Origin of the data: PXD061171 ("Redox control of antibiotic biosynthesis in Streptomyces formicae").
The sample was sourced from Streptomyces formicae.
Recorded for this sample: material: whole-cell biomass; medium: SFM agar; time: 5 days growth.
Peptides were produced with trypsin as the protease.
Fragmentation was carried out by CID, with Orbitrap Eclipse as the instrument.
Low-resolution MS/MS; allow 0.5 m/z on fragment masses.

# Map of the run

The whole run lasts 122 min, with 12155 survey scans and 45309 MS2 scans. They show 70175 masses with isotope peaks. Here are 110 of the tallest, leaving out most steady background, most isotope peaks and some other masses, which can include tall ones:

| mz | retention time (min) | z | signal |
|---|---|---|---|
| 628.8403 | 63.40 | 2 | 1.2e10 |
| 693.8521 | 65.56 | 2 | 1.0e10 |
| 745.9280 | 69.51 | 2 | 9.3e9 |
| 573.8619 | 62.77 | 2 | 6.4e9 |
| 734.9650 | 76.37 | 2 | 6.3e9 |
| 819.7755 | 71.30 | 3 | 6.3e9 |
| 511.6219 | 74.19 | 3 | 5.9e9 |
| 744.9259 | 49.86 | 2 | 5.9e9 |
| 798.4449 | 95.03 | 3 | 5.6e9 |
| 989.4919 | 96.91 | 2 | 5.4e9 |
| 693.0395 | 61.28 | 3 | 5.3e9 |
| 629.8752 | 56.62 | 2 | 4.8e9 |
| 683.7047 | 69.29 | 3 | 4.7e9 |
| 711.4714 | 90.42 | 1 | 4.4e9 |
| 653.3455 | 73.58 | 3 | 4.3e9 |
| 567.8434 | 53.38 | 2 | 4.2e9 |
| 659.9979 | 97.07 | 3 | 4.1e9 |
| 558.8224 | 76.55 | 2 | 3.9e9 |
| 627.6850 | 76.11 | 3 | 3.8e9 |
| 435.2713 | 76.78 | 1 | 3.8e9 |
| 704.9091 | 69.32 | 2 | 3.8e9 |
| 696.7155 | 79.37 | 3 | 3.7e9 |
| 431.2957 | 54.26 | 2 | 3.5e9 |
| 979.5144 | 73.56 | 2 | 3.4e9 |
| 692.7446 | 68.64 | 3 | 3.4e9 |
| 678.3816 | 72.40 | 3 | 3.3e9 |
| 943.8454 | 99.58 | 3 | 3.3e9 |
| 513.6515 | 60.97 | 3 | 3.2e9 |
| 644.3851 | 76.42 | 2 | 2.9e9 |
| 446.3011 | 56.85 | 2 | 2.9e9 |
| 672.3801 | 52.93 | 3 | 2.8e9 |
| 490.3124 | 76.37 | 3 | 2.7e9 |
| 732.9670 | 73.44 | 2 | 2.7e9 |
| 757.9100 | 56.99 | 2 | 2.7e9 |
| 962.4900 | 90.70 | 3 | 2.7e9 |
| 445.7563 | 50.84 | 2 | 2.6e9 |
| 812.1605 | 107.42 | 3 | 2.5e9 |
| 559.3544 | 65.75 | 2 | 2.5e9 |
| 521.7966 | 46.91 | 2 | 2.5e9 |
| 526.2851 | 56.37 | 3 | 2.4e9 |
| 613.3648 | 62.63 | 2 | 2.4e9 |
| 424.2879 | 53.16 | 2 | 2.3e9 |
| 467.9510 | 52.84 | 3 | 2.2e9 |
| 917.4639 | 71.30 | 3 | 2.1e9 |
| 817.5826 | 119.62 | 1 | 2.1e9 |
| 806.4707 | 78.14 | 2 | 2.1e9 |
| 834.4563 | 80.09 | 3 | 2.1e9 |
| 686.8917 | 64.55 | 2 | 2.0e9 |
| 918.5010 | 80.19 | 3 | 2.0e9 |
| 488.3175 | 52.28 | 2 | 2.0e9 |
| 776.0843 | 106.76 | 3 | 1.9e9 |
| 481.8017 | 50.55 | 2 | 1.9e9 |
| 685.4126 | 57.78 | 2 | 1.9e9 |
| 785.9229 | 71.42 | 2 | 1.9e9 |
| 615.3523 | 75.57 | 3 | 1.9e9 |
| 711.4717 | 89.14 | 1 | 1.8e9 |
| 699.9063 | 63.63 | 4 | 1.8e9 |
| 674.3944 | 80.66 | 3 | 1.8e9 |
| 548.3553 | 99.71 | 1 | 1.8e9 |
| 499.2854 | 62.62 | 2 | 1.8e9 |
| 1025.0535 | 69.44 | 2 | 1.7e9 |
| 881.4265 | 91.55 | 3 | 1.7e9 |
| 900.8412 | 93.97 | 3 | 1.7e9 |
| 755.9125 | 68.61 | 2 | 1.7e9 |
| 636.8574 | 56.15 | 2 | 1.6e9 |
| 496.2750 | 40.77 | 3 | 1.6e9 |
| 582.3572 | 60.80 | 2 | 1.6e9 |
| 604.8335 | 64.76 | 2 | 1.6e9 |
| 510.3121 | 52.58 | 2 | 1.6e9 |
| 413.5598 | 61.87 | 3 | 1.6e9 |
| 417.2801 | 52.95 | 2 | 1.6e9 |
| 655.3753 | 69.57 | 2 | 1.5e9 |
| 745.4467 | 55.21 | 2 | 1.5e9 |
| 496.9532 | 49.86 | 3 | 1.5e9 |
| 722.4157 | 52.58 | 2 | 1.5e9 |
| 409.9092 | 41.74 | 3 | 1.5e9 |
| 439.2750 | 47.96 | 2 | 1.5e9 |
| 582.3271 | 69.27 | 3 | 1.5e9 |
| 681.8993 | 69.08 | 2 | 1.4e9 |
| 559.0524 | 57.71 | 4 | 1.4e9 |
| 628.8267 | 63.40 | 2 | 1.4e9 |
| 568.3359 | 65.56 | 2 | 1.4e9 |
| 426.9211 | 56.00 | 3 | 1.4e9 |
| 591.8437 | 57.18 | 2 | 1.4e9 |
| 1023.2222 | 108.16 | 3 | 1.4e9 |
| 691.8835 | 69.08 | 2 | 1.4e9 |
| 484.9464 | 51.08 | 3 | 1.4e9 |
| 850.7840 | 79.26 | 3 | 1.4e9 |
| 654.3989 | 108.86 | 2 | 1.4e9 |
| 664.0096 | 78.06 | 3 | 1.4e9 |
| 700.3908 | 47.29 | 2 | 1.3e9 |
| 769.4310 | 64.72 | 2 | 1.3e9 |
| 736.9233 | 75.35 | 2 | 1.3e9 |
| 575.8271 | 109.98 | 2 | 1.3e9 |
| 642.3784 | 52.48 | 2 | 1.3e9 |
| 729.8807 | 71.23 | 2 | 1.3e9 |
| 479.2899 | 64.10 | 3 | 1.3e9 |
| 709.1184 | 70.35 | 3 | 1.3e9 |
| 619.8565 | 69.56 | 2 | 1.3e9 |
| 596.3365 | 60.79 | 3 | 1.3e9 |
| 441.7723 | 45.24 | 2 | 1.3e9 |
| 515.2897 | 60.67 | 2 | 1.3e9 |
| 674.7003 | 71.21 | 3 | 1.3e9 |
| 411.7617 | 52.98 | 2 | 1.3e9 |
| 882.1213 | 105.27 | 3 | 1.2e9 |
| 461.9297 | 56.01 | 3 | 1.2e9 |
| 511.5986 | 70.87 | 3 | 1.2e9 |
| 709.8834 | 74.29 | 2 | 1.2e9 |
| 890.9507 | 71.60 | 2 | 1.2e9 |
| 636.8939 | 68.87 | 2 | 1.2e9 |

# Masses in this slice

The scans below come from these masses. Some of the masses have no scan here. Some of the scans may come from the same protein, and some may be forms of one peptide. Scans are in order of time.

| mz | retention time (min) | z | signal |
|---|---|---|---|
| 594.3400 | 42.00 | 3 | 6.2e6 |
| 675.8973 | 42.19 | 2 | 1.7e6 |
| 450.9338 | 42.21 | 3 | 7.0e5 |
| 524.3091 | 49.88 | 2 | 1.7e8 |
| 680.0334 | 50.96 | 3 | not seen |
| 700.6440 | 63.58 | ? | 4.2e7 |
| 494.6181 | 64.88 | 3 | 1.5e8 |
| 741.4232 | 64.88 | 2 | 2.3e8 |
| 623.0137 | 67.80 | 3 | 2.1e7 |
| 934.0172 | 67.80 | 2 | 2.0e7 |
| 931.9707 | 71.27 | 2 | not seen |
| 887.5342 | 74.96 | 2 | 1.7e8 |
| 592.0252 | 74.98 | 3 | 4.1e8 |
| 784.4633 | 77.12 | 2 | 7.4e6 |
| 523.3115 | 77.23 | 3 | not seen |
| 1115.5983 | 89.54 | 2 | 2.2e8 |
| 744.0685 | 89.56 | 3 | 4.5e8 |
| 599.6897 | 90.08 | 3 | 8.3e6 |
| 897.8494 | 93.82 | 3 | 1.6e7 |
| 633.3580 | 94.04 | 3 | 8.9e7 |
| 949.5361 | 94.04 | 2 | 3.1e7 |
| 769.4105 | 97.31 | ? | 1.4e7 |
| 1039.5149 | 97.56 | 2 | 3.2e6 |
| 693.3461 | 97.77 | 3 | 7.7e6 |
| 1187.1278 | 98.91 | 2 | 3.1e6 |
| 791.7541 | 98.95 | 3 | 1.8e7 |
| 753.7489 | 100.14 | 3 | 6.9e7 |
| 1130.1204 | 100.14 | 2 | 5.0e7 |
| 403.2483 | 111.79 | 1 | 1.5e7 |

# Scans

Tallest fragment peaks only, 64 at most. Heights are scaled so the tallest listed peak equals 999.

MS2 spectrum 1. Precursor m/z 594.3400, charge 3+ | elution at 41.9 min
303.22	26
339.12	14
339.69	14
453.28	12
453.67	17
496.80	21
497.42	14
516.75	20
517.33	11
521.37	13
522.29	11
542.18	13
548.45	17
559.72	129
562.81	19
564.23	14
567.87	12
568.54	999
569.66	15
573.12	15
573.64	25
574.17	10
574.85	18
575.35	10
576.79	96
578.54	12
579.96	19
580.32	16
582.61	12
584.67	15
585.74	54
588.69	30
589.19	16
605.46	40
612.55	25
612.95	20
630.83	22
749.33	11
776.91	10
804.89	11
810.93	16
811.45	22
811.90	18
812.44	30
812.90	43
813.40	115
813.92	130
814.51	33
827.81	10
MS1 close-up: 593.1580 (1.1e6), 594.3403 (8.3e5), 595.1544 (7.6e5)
Matched peaks: 303.22: y_3++, 496.80: b_6++, 605.46: y_3
Candidate peptides:
1) (tmtpro)-RTDVESPSPGK(tmtpro) [0.40]
2) none of these [0.60]

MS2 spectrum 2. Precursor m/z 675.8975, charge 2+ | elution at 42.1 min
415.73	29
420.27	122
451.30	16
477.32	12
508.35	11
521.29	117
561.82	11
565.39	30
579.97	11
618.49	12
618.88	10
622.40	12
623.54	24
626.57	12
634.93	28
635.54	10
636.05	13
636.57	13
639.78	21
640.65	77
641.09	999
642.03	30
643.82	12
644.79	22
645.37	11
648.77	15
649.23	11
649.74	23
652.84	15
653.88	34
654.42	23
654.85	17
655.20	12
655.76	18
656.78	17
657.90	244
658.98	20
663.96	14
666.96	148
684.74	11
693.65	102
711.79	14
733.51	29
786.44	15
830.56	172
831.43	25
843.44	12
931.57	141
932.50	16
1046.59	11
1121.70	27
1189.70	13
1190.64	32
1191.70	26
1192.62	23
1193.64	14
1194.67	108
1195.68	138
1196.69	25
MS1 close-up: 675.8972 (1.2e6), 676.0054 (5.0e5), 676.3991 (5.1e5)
Matched peaks: 415.73: y_6++, 420.27: b_1, 521.29: b_2, 565.39: y_3, 666.96: precursor-H2O++, 733.51: y_5, 830.56: y_6, 831.43: y_6 isotope, 931.57: y_7, 932.50: y_7 isotope
Candidate peptides:
1) (tmtpro)-DTPPAGGK(tmtpro) [0.99]

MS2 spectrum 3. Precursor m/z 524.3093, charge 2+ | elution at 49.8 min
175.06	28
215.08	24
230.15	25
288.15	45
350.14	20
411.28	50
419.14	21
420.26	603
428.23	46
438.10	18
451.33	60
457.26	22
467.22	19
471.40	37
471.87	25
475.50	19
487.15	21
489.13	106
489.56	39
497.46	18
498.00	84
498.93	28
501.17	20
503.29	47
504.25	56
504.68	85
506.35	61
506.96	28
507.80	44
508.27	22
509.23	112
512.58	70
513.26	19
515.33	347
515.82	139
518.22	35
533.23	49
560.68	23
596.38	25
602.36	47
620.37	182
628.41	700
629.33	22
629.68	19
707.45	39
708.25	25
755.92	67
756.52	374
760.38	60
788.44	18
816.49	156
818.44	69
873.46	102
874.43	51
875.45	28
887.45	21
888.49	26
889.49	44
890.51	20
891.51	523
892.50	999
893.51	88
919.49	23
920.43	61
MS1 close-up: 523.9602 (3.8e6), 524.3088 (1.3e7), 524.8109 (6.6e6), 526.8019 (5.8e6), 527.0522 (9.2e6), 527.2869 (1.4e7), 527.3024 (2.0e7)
Matched peaks: 175.06: y_1, 411.28: y_4-NH3, 420.26: b_1, 428.23: y_4, 602.36: b_3-H2O, 620.37: b_3, 628.41: y_6, 629.33: y_6 isotope, 816.49: b_5, 873.46: b_6, 874.43: b_6 isotope
Candidate peptides:
1) (tmtpro)-DLSPVGR [0.95]

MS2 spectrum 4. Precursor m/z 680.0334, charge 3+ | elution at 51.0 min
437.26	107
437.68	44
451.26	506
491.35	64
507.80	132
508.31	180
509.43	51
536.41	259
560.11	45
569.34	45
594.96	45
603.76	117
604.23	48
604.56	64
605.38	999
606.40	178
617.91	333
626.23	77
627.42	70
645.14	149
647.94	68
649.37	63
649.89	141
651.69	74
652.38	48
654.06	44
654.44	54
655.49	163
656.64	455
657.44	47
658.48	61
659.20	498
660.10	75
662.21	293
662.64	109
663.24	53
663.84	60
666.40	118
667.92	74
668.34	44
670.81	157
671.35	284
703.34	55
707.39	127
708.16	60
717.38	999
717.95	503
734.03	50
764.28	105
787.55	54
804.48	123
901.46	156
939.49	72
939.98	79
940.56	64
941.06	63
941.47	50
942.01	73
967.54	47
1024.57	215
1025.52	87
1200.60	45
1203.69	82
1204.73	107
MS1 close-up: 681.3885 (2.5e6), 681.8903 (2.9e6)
Matched peaks: 451.26: y_1, 507.80: b_7++, 508.31: y_2, 509.43: y_2 isotope, 536.41: b_8++, 569.34: y_8++, 605.38: y_3, 606.40: y_3 isotope, 617.91: b_9++, 666.40: y_10++, 707.39: b_4, 717.38: b_11++, 764.28: b_5, 804.48: y_5, 901.46: b_6, 967.54: y_6, 1024.57: y_7, 1025.52: y_7 isotope
Candidate peptides:
1) (tmtpro)-ADTDGHIGYQAPGK(tmtpro) [0.99]

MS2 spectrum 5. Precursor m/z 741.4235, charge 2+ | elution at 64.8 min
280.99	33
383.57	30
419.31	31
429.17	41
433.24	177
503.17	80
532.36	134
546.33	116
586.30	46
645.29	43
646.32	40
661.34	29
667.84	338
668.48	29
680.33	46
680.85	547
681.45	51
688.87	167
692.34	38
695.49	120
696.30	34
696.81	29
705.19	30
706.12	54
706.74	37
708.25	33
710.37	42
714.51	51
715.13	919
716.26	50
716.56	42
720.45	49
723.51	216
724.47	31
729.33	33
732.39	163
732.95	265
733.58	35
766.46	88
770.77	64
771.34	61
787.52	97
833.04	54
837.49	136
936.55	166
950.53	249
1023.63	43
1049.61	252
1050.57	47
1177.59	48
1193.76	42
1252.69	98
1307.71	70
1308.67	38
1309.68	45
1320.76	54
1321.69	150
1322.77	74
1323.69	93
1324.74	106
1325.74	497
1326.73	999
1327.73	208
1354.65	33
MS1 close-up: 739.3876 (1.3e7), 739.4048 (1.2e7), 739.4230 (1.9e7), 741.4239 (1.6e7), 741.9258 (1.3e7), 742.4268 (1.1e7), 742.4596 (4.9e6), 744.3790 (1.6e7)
Matched peaks: 433.24: b_1, 532.36: b_2, 546.33: y_5, 645.29: y_6, 695.49: b_3, 696.30: b_3 isotope, 716.56: y_7, 732.39: precursor-H2O++, 766.46: b_4, 787.52: y_8, 837.49: b_5, 936.55: b_6, 950.53: y_9, 1023.63: b_7, 1049.61: y_10, 1050.57: y_10 isotope, 1193.76: b_9, 1307.71: b_10, 1308.67: b_10 isotope
Candidate peptides:
1) (tmtpro)-QVYAAVSGLNR [0.99]

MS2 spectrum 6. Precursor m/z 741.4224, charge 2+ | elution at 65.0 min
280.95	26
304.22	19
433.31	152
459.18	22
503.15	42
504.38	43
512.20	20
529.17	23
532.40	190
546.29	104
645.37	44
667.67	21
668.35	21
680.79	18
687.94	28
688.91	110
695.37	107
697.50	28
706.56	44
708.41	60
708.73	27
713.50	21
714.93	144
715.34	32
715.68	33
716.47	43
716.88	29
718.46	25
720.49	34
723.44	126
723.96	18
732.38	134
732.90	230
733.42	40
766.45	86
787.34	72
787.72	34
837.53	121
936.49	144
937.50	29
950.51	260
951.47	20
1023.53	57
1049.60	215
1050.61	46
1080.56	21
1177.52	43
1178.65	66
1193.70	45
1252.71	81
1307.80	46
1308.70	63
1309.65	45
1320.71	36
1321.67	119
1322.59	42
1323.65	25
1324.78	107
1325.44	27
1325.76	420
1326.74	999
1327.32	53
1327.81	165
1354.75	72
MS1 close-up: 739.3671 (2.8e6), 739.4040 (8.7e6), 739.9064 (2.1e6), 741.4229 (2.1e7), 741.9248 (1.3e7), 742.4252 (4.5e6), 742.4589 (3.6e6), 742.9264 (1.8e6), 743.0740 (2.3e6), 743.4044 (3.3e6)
Same precursor as scan 5 and at about the same time. The peaks in common include scan 5's b_7, b_9, b_10, y_5, y_6, y_7, y_9 and y_10.
Matched peaks: 433.31: b_1, 459.18: y_4, 504.38: a_2, 532.40: b_2, 546.29: y_5, 645.37: y_6, 695.37: b_3, 716.47: y_7, 732.38: precursor-H2O++, 766.45: b_4, 837.53: b_5, 936.49: b_6, 937.50: b_6 isotope, 950.51: y_9, 951.47: y_9 isotope, 1023.53: b_7, 1049.60: y_10, 1050.61: y_10 isotope, 1080.56: b_8, 1193.70: b_9, 1307.80: b_10
Candidate peptides:
1) (tmtpro)-QVYAAVSGLNR [0.99]

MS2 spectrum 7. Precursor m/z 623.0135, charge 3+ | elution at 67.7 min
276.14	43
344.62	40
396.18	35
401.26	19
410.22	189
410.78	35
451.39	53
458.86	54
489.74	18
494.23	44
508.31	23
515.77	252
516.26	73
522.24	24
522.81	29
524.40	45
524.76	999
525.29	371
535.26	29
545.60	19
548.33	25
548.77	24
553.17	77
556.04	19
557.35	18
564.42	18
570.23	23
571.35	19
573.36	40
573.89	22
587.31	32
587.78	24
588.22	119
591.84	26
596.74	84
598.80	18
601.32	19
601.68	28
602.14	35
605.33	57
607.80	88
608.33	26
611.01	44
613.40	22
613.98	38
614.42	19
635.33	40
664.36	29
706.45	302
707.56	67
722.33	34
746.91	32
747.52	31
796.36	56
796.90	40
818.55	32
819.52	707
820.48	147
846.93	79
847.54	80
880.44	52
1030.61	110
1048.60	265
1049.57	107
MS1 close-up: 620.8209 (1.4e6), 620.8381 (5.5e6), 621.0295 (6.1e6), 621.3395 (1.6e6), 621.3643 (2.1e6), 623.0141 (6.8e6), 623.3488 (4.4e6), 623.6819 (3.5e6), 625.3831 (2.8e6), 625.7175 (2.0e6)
Matched peaks: 276.14: y_2, 410.22: b_6++, 515.77: y_10-H2O++, 522.24: y_4, 524.76: y_10++, 607.80: b_11-H2O++, 635.33: y_5, 706.45: b_5, 707.56: b_5 isotope, 722.33: y_6, 819.52: b_6, 820.48: b_6 isotope, 880.44: y_8, 1030.61: y_10-H2O, 1048.60: y_10, 1049.57: y_10 isotope
Candidate peptides:
1) (tmtpro)-LSGSGIPAGTSLM(ox)VTR [0.90]

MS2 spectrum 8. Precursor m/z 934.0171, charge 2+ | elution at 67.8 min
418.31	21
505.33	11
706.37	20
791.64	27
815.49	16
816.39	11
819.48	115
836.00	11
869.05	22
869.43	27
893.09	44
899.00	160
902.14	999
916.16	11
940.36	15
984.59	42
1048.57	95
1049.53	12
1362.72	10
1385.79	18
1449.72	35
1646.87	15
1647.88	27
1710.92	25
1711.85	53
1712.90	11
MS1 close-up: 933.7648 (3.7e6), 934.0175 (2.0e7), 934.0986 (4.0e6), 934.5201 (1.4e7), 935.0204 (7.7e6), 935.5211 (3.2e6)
Same neutral mass as scan 7, at another charge and at about the same time. Recurring here: scan 7's b_5, b_6 and y_10.
Matched peaks: 418.31: b_1, 706.37: b_5, 791.64: a_6, 819.48: b_6, 1048.57: y_10, 1049.53: y_10 isotope, 1362.72: y_14, 1449.72: y_15
Candidate peptides:
1) (tmtpro)-LSGSGIPAGTSLM(ox)VTR [0.90]

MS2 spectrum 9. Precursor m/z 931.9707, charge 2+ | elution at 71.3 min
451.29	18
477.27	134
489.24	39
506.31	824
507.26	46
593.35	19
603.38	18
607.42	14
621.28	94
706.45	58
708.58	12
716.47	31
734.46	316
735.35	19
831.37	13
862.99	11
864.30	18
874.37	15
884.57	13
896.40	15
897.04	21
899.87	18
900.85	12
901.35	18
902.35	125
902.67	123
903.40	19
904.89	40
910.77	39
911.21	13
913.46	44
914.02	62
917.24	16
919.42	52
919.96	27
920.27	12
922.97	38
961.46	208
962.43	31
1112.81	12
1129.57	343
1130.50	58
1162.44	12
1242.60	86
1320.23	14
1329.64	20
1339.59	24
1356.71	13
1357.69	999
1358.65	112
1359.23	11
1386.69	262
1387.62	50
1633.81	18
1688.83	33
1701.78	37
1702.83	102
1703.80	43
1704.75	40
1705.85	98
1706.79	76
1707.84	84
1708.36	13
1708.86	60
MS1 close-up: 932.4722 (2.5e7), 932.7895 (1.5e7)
Matched peaks: 477.27: b_2, 489.24: y_4-NH3, 506.31: y_4 or a_3, 621.28: y_5 or b_4, 706.45: a_5, 716.47: b_5-H2O, 734.46: b_5, 735.35: b_5 isotope, 902.35: b_7, 922.97: precursor-H2O++, 961.46: y_8, 962.43: y_8 isotope, 1129.57: y_10, 1130.50: y_10 isotope, 1242.60: y_11, 1339.59: b_11-H2O, 1357.69: b_11, 1358.65: b_11 isotope, 1386.69: y_13, 1387.62: y_13 isotope, 1688.83: b_14
Candidate peptides:
1) (tmtpro)-GDGSLPAPGWDPAYR [0.99]

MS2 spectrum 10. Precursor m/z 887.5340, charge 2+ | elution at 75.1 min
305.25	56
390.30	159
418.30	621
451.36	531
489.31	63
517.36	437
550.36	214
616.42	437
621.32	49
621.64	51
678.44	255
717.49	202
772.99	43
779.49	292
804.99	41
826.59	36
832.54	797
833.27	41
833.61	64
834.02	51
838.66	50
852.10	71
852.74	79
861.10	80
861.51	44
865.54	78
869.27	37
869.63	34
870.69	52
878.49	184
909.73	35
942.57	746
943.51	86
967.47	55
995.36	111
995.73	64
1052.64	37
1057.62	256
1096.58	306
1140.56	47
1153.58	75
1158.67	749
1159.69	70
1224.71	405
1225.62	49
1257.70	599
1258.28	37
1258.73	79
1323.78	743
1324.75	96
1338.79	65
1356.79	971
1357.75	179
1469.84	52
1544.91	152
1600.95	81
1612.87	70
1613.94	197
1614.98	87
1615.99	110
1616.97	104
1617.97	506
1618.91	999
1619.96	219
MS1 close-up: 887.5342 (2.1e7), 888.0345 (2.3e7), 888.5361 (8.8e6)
Matched peaks: 390.30: a_1, 418.30: b_1, 451.36: y_1, 489.31: a_2, 517.36: b_2, 550.36: y_2, 616.42: b_3, 621.32: y_3, 678.44: y_4, 717.49: b_4, 779.49: y_5, 832.54: b_5, 878.49: precursor-H2O++, 942.57: y_6, 943.51: y_6 isotope, 995.73: b_6, 1057.62: y_7, 1096.58: b_7, 1140.56: y_8-H2O, 1153.58: b_8, 1158.67: y_8, 1159.69: y_8 isotope, 1224.71: b_9, 1225.62: b_9 isotope, 1257.70: y_9, 1323.78: b_10, 1324.75: b_10 isotope, 1338.79: y_10-H2O, 1356.79: y_10, 1357.75: y_10 isotope
Candidate peptides:
1) (tmtpro)-IVVTDYTGAVK(tmtpro) [0.99]

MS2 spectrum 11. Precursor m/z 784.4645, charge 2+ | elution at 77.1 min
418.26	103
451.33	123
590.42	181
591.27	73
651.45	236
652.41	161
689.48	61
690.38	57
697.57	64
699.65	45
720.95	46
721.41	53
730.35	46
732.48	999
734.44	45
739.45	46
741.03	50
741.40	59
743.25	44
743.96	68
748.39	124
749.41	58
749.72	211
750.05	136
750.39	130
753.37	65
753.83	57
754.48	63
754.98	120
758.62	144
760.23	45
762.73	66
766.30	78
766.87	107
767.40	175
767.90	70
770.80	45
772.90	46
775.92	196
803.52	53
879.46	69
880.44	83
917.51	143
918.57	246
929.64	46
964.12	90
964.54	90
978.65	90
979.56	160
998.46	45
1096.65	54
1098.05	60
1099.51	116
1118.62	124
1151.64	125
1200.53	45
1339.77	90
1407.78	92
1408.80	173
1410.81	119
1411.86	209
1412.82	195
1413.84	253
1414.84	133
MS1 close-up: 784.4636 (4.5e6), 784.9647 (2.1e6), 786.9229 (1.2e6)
Matched peaks: 418.26: b_1, 451.33: y_1, 590.42: b_3, 591.27: b_3 isotope, 651.45: y_3, 689.48: b_4, 748.39: y_4-H2O, 766.30: y_4, 879.46: y_5, 917.51: b_6, 978.65: y_6, 1099.51: b_8-H2O
Candidate peptides:
1) (tmtpro)-LGDVLDAEK(tmtpro) [0.99]

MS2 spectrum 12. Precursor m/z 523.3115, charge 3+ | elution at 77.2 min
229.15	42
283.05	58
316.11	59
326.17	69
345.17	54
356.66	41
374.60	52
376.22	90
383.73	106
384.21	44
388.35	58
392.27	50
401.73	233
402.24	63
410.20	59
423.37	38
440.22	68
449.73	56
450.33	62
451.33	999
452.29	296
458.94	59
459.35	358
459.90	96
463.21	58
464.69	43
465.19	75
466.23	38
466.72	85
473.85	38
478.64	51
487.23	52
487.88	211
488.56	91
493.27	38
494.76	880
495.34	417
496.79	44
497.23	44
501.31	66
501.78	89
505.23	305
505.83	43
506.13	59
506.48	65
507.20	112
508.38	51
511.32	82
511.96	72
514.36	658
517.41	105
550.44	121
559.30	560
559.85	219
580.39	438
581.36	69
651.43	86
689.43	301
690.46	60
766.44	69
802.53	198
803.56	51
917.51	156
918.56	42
Same neutral mass as scan 11, in a different charge state and at about the same time. Recurring here: scan 11's b_4, b_6, y_1, y_3 and y_4.
Matched peaks: 383.73: y_4++, 401.73: b_5++, 451.33: y_1, 452.29: y_1 isotope, 459.35: b_6++, 494.76: b_7++, 517.41: precursor-H2O+++, 550.44: b_8-H2O++, 559.30: b_8++, 580.39: y_2, 581.36: y_2 isotope, 651.43: y_3, 689.43: b_4, 690.46: b_4 isotope, 766.44: y_4, 802.53: b_5, 803.56: b_5 isotope, 917.51: b_6, 918.56: b_6 isotope
Candidate peptides:
1) (tmtpro)-LGDVLDAEK(tmtpro) [0.99]

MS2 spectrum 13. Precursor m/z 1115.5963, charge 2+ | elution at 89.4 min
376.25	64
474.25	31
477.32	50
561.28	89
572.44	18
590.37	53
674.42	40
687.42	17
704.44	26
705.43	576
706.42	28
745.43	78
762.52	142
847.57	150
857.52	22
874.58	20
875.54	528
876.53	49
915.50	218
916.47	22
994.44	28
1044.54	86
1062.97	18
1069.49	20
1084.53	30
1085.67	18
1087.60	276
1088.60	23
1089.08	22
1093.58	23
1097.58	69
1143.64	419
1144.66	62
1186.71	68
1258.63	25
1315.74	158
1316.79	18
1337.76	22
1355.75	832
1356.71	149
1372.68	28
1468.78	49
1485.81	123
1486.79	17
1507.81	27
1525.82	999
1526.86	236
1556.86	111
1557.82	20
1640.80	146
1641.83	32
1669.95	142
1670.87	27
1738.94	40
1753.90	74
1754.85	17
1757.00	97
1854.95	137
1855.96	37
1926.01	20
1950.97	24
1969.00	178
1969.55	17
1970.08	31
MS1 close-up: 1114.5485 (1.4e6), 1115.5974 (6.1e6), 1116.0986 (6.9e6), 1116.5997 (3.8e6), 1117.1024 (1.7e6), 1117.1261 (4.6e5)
Matched peaks: 376.25: b_1, 474.25: y_4, 477.32: b_2, 561.28: y_5, 572.44: b_3-H2O, 590.37: b_3, 674.42: y_6, 687.42: b_4-H2O, 705.43: b_4, 706.42: b_4 isotope, 745.43: y_7, 762.52: b_5, 847.57: a_6, 857.52: b_6-H2O, 875.54: b_6, 876.53: b_6 isotope, 915.50: y_9, 916.47: y_9 isotope, 1044.54: y_10, 1069.49: b_8-H2O, 1087.60: b_8, 1088.60: b_8 isotope, 1143.64: y_11, 1144.66: y_11 isotope, 1186.71: b_9, 1258.63: y_12, 1315.74: b_10, 1316.79: b_10 isotope, 1337.76: y_13-H2O, 1355.75: y_13, 1356.71: y_13 isotope, 1372.68: b_11, 1468.78: y_14, 1485.81: b_12, 1486.79: b_12 isotope, 1507.81: y_15-H2O, 1525.82: y_15, 1526.86: y_15 isotope, 1556.86: b_13, 1557.82: b_13 isotope, 1640.80: y_16, 1641.83: y_16 isotope, 1669.95: b_14, 1670.87: b_14 isotope, 1738.94: b_15-H2O, 1753.90: y_17, 1754.85: y_17 isotope, 1757.00: b_15, 1854.95: y_18, 1855.96: y_18 isotope, 1950.97: b_17-H2O, 1969.00: b_17
Candidate peptides:
1) (tmtpro)-ATLDGLPDVEGLALSPDSR [0.99]

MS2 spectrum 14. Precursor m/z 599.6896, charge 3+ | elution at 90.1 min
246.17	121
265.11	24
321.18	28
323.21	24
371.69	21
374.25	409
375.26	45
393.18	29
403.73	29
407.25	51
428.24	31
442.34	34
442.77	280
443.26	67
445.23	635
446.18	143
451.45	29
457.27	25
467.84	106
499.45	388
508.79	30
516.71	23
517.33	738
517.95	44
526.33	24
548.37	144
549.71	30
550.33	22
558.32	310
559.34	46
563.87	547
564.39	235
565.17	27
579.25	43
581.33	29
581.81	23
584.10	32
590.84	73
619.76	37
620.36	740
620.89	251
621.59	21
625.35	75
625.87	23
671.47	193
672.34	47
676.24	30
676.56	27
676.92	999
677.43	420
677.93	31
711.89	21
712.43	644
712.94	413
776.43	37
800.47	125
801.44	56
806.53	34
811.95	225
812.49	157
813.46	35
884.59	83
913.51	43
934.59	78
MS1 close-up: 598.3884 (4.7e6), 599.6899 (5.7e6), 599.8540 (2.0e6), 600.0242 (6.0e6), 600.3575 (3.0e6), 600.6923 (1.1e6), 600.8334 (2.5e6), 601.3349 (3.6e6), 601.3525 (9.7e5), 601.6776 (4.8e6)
Matched peaks: 246.17: y_2, 374.25: y_3, 375.26: y_3 isotope, 428.24: y_4-NH3, 442.77: b_7++, 445.23: y_4, 446.18: y_4 isotope, 457.27: y_8++, 499.45: b_8++, 548.37: b_3, 558.32: y_5, 559.34: y_5 isotope, 563.87: b_9++, 620.36: b_10++, 625.35: y_12++, 671.47: y_6, 672.34: y_6 isotope, 676.92: b_11++, 712.43: b_12++, 776.43: b_13++, 800.47: y_7, 801.44: y_7 isotope, 811.95: b_14++, 884.59: b_7, 913.51: y_8
Candidate peptides:
1) (tmtpro)-ATAPPAALELLAQAR [0.99]

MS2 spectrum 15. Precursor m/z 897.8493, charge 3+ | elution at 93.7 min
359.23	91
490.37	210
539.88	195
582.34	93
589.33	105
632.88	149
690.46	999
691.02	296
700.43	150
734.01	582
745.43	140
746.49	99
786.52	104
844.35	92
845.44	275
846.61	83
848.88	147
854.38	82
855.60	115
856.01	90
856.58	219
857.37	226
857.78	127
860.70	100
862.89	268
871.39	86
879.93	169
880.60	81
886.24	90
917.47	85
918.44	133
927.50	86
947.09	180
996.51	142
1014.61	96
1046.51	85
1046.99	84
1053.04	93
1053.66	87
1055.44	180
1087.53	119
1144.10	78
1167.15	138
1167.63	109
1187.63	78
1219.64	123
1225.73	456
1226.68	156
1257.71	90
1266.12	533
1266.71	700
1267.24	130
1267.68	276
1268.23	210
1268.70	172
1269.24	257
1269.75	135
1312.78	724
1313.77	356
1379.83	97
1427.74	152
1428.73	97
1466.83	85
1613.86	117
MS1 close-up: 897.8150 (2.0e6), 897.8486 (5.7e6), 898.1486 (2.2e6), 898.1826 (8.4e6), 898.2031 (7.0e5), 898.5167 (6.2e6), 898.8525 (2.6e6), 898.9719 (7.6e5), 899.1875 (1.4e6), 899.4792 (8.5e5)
Matched peaks: 359.23: y_3, 490.37: b_3++, 539.88: b_4++, 632.88: b_5++, 690.46: b_6++, 700.43: y_6, 734.01: b_7++, 856.58: y_8, 857.37: y_16++, 918.44: b_11++, 927.50: y_9, 947.09: b_12++, 996.51: b_13++, 1014.61: y_10, 1053.04: b_14++, 1167.15: b_16++, 1225.73: y_12, 1226.68: y_12 isotope, 1312.78: y_13, 1313.77: y_13 isotope, 1379.83: b_6, 1427.74: y_14, 1428.73: y_14 isotope, 1466.83: b_7, 1613.86: y_15
Candidate peptides:
1) (tmtpro)-K(tmtpro)LEVWDSPNSAGVIIDALR [0.99]

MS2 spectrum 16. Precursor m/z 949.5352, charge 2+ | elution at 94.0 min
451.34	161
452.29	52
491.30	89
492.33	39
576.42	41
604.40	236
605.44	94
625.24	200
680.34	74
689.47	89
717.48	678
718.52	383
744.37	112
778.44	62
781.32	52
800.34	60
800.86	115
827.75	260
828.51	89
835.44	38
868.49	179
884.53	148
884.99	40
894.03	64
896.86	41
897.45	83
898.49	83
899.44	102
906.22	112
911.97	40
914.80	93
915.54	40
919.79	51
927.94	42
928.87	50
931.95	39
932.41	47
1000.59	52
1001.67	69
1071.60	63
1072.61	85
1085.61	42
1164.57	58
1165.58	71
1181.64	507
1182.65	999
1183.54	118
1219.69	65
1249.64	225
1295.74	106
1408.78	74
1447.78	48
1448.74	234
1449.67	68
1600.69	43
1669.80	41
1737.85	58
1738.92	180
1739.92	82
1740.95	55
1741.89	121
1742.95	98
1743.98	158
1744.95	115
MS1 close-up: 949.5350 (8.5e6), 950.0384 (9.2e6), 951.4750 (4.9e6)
Matched peaks: 451.34: y_1, 452.29: y_1 isotope, 491.30: b_2, 492.33: b_2 isotope, 576.42: a_3, 604.40: b_3, 605.44: b_3 isotope, 680.34: y_3, 689.47: a_4, 717.48: b_4, 718.52: b_4 isotope, 898.49: y_5, 1000.59: b_6, 1071.60: b_7, 1164.57: y_7-NH3, 1181.64: y_7, 1447.78: b_10
Candidate peptides:
1) (tmtpro)-GELLPWAFNDK(tmtpro) [0.99]

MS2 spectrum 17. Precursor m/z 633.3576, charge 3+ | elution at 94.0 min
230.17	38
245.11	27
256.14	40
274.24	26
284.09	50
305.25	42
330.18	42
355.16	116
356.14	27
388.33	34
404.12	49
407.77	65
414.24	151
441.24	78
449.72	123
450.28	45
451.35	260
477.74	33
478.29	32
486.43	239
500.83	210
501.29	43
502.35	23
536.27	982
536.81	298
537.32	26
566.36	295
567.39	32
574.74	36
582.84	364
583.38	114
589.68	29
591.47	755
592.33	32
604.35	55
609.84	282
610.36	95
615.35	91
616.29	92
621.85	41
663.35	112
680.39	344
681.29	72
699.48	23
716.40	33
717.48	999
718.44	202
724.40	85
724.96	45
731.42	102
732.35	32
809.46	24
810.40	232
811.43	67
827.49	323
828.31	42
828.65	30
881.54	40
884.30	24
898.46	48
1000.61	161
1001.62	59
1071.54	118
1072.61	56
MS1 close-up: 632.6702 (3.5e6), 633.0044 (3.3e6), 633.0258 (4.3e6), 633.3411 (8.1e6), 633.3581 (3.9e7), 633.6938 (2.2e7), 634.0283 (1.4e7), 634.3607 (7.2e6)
The same neutral mass as scan 16, at another charge and at about the same time. Recurring here: that scan's b_3, b_4, b_6, b_7, y_1, y_3 and y_5.
Matched peaks: 407.77: b_5++, 414.24: y_4++, 449.72: y_5++, 451.35: y_1, 500.83: b_6++, 536.27: b_7++, 566.36: y_2, 567.39: y_2 isotope, 591.47: y_7++, 604.35: b_3, 609.84: b_8++, 663.35: y_3-NH3, 680.39: y_3, 681.29: y_3 isotope, 699.48: b_4-H2O, 717.48: b_4, 718.44: b_4 isotope, 724.40: b_10++, 809.46: y_4-H2O, 810.40: y_4-NH3, 811.43: y_4-NH3 isotope, 827.49: y_4, 828.31: y_4 isotope, 881.54: y_5-NH3, 898.46: y_5, 1000.61: b_6, 1001.62: b_6 isotope, 1071.54: b_7, 1072.61: b_7 isotope
Candidate peptides:
1) (tmtpro)-GELLPWAFNDK(tmtpro) [0.99]

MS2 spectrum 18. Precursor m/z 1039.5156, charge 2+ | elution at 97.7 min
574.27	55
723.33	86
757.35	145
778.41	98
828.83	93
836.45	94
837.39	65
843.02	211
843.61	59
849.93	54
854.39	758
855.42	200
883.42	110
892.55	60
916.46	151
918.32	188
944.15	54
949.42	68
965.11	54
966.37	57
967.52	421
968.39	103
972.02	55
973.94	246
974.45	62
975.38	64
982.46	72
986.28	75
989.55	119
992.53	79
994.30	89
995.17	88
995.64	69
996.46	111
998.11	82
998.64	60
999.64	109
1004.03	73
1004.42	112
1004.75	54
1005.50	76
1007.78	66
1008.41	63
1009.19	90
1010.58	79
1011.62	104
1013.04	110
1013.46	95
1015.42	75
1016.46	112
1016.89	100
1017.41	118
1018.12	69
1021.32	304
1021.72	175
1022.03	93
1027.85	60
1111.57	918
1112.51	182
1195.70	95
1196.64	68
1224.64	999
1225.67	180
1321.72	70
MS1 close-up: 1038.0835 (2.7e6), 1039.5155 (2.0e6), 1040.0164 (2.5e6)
Matched peaks: 757.35: y_6, 778.41: b_11++ or y_13-H2O++, 843.02: b_12++, 854.39: y_7, 883.42: b_5, 916.46: b_13++, 949.42: y_8-H2O, 967.52: y_8, 968.39: y_8 isotope, 973.94: b_14++, 996.46: b_6, 1111.57: b_7, 1112.51: b_7 isotope, 1195.70: y_10, 1224.64: b_8, 1225.67: b_8 isotope, 1321.72: b_9
Candidate peptides:
1) (tmtpro)-EAC(cam)FALDLPPHEFDL [0.99]

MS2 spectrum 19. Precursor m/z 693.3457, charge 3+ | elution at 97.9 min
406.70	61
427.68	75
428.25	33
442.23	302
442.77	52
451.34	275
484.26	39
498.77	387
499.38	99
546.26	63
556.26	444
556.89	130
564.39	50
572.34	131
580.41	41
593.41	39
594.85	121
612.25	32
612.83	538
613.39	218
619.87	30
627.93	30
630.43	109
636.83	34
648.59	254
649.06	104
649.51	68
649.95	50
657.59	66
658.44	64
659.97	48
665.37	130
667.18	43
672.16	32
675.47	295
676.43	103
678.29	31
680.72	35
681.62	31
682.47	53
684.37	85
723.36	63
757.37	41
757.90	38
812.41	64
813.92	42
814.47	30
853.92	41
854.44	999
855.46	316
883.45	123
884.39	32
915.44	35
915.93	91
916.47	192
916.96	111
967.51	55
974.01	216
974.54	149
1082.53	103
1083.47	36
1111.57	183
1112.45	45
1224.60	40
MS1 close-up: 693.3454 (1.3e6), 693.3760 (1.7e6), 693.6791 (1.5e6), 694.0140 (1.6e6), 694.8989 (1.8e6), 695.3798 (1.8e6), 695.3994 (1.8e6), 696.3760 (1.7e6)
The same neutral mass as scan 18, at another charge and at about the same time. Shared peaks include that scan's b_5, b_7, b_8, b_13++, b_14++, y_6, y_7 and y_8.
Matched peaks: 427.68: y_7++, 442.23: b_5++, 484.26: y_8++, 498.77: b_6++, 556.26: b_7++, 612.83: b_8++, 665.37: b_3, 757.37: y_6, 812.41: b_4, 813.92: y_14-H2O++, 854.44: y_7, 855.46: y_7 isotope, 883.45: b_5, 884.39: b_5 isotope, 916.47: b_13++, 967.51: y_8, 974.01: b_14++, 1082.53: y_9, 1083.47: y_9 isotope, 1111.57: b_7, 1112.45: b_7 isotope, 1224.60: b_8
Candidate peptides:
1) (tmtpro)-EAC(cam)FALDLPPHEFDL [0.99]

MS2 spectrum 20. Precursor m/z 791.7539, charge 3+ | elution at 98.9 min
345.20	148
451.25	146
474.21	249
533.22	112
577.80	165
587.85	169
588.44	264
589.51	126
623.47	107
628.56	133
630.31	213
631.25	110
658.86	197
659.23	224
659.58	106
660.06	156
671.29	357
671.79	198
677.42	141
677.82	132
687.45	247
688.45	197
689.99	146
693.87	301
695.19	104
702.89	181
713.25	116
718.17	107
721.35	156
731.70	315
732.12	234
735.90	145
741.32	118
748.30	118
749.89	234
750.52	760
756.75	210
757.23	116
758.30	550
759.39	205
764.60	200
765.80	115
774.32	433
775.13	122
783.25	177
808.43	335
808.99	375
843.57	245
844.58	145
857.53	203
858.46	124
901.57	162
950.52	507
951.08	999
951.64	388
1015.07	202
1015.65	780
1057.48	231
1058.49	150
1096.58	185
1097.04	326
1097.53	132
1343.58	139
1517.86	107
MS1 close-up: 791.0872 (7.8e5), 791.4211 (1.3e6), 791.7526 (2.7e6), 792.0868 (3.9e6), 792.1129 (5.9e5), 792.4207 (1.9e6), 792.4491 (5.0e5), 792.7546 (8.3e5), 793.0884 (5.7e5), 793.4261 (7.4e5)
Matched peaks: 345.20: y_2, 474.21: y_3, 588.44: b_3, 589.51: b_3 isotope, 623.47: b_10++, 630.31: y_5, 631.25: y_5 isotope, 659.23: b_11++, 687.45: b_4, 741.32: y_6-NH3, 749.89: b_13-H2O++, 758.30: y_6, 759.39: y_6 isotope, 808.43: b_14++, 843.57: b_6, 844.58: b_6 isotope, 857.53: y_7, 858.46: y_7 isotope, 950.52: b_17++, 1015.07: b_18++, 1057.48: y_9, 1058.49: y_9 isotope, 1097.04: b_19++
Candidate peptides:
1) (tmtpro)-VAIVGVGNC(cam)AASLVQGVEYY [0.90]

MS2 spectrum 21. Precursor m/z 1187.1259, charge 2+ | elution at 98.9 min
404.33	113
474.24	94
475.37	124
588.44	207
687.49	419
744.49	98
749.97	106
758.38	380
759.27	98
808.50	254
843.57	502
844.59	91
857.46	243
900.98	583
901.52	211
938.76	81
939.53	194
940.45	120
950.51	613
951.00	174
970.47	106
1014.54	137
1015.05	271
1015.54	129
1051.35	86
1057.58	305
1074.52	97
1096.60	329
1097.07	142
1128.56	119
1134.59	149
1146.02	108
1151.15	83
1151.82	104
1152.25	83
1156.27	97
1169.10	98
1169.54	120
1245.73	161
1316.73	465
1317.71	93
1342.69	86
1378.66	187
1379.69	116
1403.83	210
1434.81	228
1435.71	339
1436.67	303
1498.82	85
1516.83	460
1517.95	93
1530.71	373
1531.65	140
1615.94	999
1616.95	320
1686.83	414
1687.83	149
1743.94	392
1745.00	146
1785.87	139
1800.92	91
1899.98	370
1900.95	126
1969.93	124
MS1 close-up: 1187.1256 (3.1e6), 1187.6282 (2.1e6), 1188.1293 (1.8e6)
The same neutral mass as scan 20, in a different charge state and at about the same time. Shared peaks include scan 20's b_3, b_4, b_6, y_3, y_6, y_7 and y_9.
Matched peaks: 404.33: b_1, 474.24: y_3, 475.37: b_2, 588.44: b_3, 687.49: b_4, 744.49: b_5, 758.38: y_6, 759.27: y_6 isotope, 843.57: b_6, 844.59: b_6 isotope, 857.46: y_7, 970.47: y_8, 1014.54: b_8, 1057.58: y_9, 1128.56: y_10, 1245.73: b_10, 1316.73: b_11, 1317.71: b_11 isotope, 1342.69: y_12-NH3, 1403.83: b_12, 1498.82: b_13-H2O, 1516.83: b_13, 1517.95: b_13 isotope, 1530.71: y_14, 1531.65: y_14 isotope, 1615.94: b_14, 1616.95: b_14 isotope, 1686.83: y_16, 1687.83: y_16 isotope, 1743.94: b_15, 1745.00: b_15 isotope, 1785.87: y_17, 1800.92: b_16, 1899.98: b_17, 1900.95: b_17 isotope, 1969.93: y_19
Candidate peptides:
1) (tmtpro)-VAIVGVGNC(cam)AASLVQGVEYY [0.99]

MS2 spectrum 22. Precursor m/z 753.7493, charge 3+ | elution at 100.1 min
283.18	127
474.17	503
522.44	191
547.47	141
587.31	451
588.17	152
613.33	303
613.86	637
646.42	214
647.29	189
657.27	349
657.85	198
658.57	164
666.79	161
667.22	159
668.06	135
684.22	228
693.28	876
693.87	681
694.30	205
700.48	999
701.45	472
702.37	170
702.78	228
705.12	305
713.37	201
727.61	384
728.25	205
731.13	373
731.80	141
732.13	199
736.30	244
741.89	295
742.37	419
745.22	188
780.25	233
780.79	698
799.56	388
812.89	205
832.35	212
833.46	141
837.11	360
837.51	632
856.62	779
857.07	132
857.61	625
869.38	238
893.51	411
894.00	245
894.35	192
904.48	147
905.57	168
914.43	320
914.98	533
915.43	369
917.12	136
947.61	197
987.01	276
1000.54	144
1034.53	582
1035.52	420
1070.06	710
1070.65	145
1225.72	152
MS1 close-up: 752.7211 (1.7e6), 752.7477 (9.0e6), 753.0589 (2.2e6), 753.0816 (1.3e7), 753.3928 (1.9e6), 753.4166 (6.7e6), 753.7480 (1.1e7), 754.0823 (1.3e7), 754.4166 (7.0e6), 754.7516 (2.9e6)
Compared with scan 15, this peptide measures about 432.30 Da lighter. Shared peaks include that scan's y_6, y_8, y_12 and y_16++. Moved by the same mass, divided by the ion's charge: that scan's b_6 to 947.61 (b_5 here), b_7 to 1034.53 (b_6 here), b_12++ to 731.13 (b_11++ here), b_13++ to 780.79 (b_12++ here), b_14++ to 837.11 (b_13++ here).
Matched peaks: 474.17: y_4, 547.47: b_2, 587.31: y_5, 588.17: y_5 isotope, 613.33: y_12++, 646.42: b_3, 657.27: y_13++, 657.85: b_9-H2O++, 666.79: b_9++, 700.48: y_6, 701.45: y_6 isotope, 731.13: b_11++, 780.79: b_12++, 799.56: y_7, 832.35: b_4, 833.46: b_4 isotope, 837.11: b_13++, 856.62: y_8, 857.07: y_16++, 893.51: b_14++, 947.61: b_5, 987.01: b_16++, 1034.53: b_6, 1035.52: b_6 isotope, 1225.72: y_12
Candidate peptides:
1) (tmtpro)-LEVWDSPNSAGVIIDALR [0.99]

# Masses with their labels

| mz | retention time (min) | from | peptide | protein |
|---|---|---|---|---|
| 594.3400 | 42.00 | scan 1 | (tmtpro)-RTDVESPSPGK(tmtpro) (only a guess) | Ig-like domain repeat protein (A0A291QB17), if the peptide is right |
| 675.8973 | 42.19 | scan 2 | (tmtpro)-DTPPAGGK(tmtpro) | Ig-like domain repeat protein (A0A291QB17) |
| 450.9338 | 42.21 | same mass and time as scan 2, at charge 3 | (tmtpro)-DTPPAGGK(tmtpro) | Ig-like domain repeat protein (A0A291QB17) |
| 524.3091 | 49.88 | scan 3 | (tmtpro)-DLSPVGR | Ig-like domain repeat protein (A0A291QB17) |
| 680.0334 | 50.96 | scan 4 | (tmtpro)-ADTDGHIGYQAPGK(tmtpro) | Penicillin amidase (A0A291QA90) |
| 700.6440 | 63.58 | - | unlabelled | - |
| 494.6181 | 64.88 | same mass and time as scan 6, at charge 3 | (tmtpro)-QVYAAVSGLNR | Ig-like domain repeat protein (A0A291QB17) |
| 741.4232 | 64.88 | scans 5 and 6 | (tmtpro)-QVYAAVSGLNR | Ig-like domain repeat protein (A0A291QB17) |
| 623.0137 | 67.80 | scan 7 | (tmtpro)-LSGSGIPAGTSLM(ox)VTR | Ig-like domain repeat protein (A0A291QB17) |
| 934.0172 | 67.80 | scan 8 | (tmtpro)-LSGSGIPAGTSLM(ox)VTR | Ig-like domain repeat protein (A0A291QB17) |
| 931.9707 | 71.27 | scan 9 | (tmtpro)-GDGSLPAPGWDPAYR | Penicillin amidase (A0A291QA90) |
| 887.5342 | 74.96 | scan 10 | (tmtpro)-IVVTDYTGAVK(tmtpro) | Ig-like domain repeat protein (A0A291QB17) |
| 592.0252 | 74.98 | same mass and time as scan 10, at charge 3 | (tmtpro)-IVVTDYTGAVK(tmtpro) | Ig-like domain repeat protein (A0A291QB17) |
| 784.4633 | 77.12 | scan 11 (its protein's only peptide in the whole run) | (tmtpro)-LGDVLDAEK(tmtpro) | ThiJ/PfpI family protein (A0A291QBW5) (rests on one peptide) |
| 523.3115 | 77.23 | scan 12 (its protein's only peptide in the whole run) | (tmtpro)-LGDVLDAEK(tmtpro) | ThiJ/PfpI family protein (A0A291QBW5) (rests on one peptide) |
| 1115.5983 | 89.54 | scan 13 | (tmtpro)-ATLDGLPDVEGLALSPDSR | Ig-like domain repeat protein (A0A291QB17) |
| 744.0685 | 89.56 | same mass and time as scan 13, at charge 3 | (tmtpro)-ATLDGLPDVEGLALSPDSR | Ig-like domain repeat protein (A0A291QB17) |
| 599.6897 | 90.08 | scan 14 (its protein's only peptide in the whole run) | (tmtpro)-ATAPPAALELLAQAR | SAV-6107-like HEPN domain-containing protein (A0A291Q6I8) (rests on one peptide) |
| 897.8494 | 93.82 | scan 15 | (tmtpro)-K(tmtpro)LEVWDSPNSAGVIIDALR | Inositol-1-phosphate synthase (A0A291QBR0) |
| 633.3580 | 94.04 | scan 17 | (tmtpro)-GELLPWAFNDK(tmtpro) | Penicillin amidase (A0A291QA90) |
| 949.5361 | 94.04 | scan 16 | (tmtpro)-GELLPWAFNDK(tmtpro) | Penicillin amidase (A0A291QA90) |
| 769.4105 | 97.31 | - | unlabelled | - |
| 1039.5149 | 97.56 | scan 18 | (tmtpro)-EAC(cam)FALDLPPHEFDL | Tellurium resistance protein (A0A291Q151) |
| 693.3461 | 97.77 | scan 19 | (tmtpro)-EAC(cam)FALDLPPHEFDL | Tellurium resistance protein (A0A291Q151) |
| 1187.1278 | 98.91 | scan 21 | (tmtpro)-VAIVGVGNC(cam)AASLVQGVEYY | Inositol-1-phosphate synthase (A0A291QBR0) |
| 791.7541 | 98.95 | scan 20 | (tmtpro)-VAIVGVGNC(cam)AASLVQGVEYY | Inositol-1-phosphate synthase (A0A291QBR0) |
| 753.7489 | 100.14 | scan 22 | (tmtpro)-LEVWDSPNSAGVIIDALR | Inositol-1-phosphate synthase (A0A291QBR0) |
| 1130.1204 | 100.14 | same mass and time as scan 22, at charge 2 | (tmtpro)-LEVWDSPNSAGVIIDALR | Inositol-1-phosphate synthase (A0A291QBR0) |
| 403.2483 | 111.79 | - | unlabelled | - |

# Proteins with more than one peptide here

- Scans 2, 3, 5, 6, 7, 8, 10 and 13: 6 peptides of Ig-like domain repeat protein (KY5_3740, A0A291QB17). These scans cover residues 64-104, 250-256, 374-389 and 416-423 of its 662 residues. Scan 1 may belong here too.
- Scans 4, 9, 16 and 17: 3 peptides of Penicillin amidase (KY5_3385c, A0A291QA90). These scans cover residues 517-530, 537-551 and 891-901 of its 915 residues.
- Scans 15, 20, 21 and 22: 3 peptides of Inositol-1-phosphate synthase (KY5_4044, A0A291QBR0). These scans cover residues 6-25 and 294-312 of its 360 residues.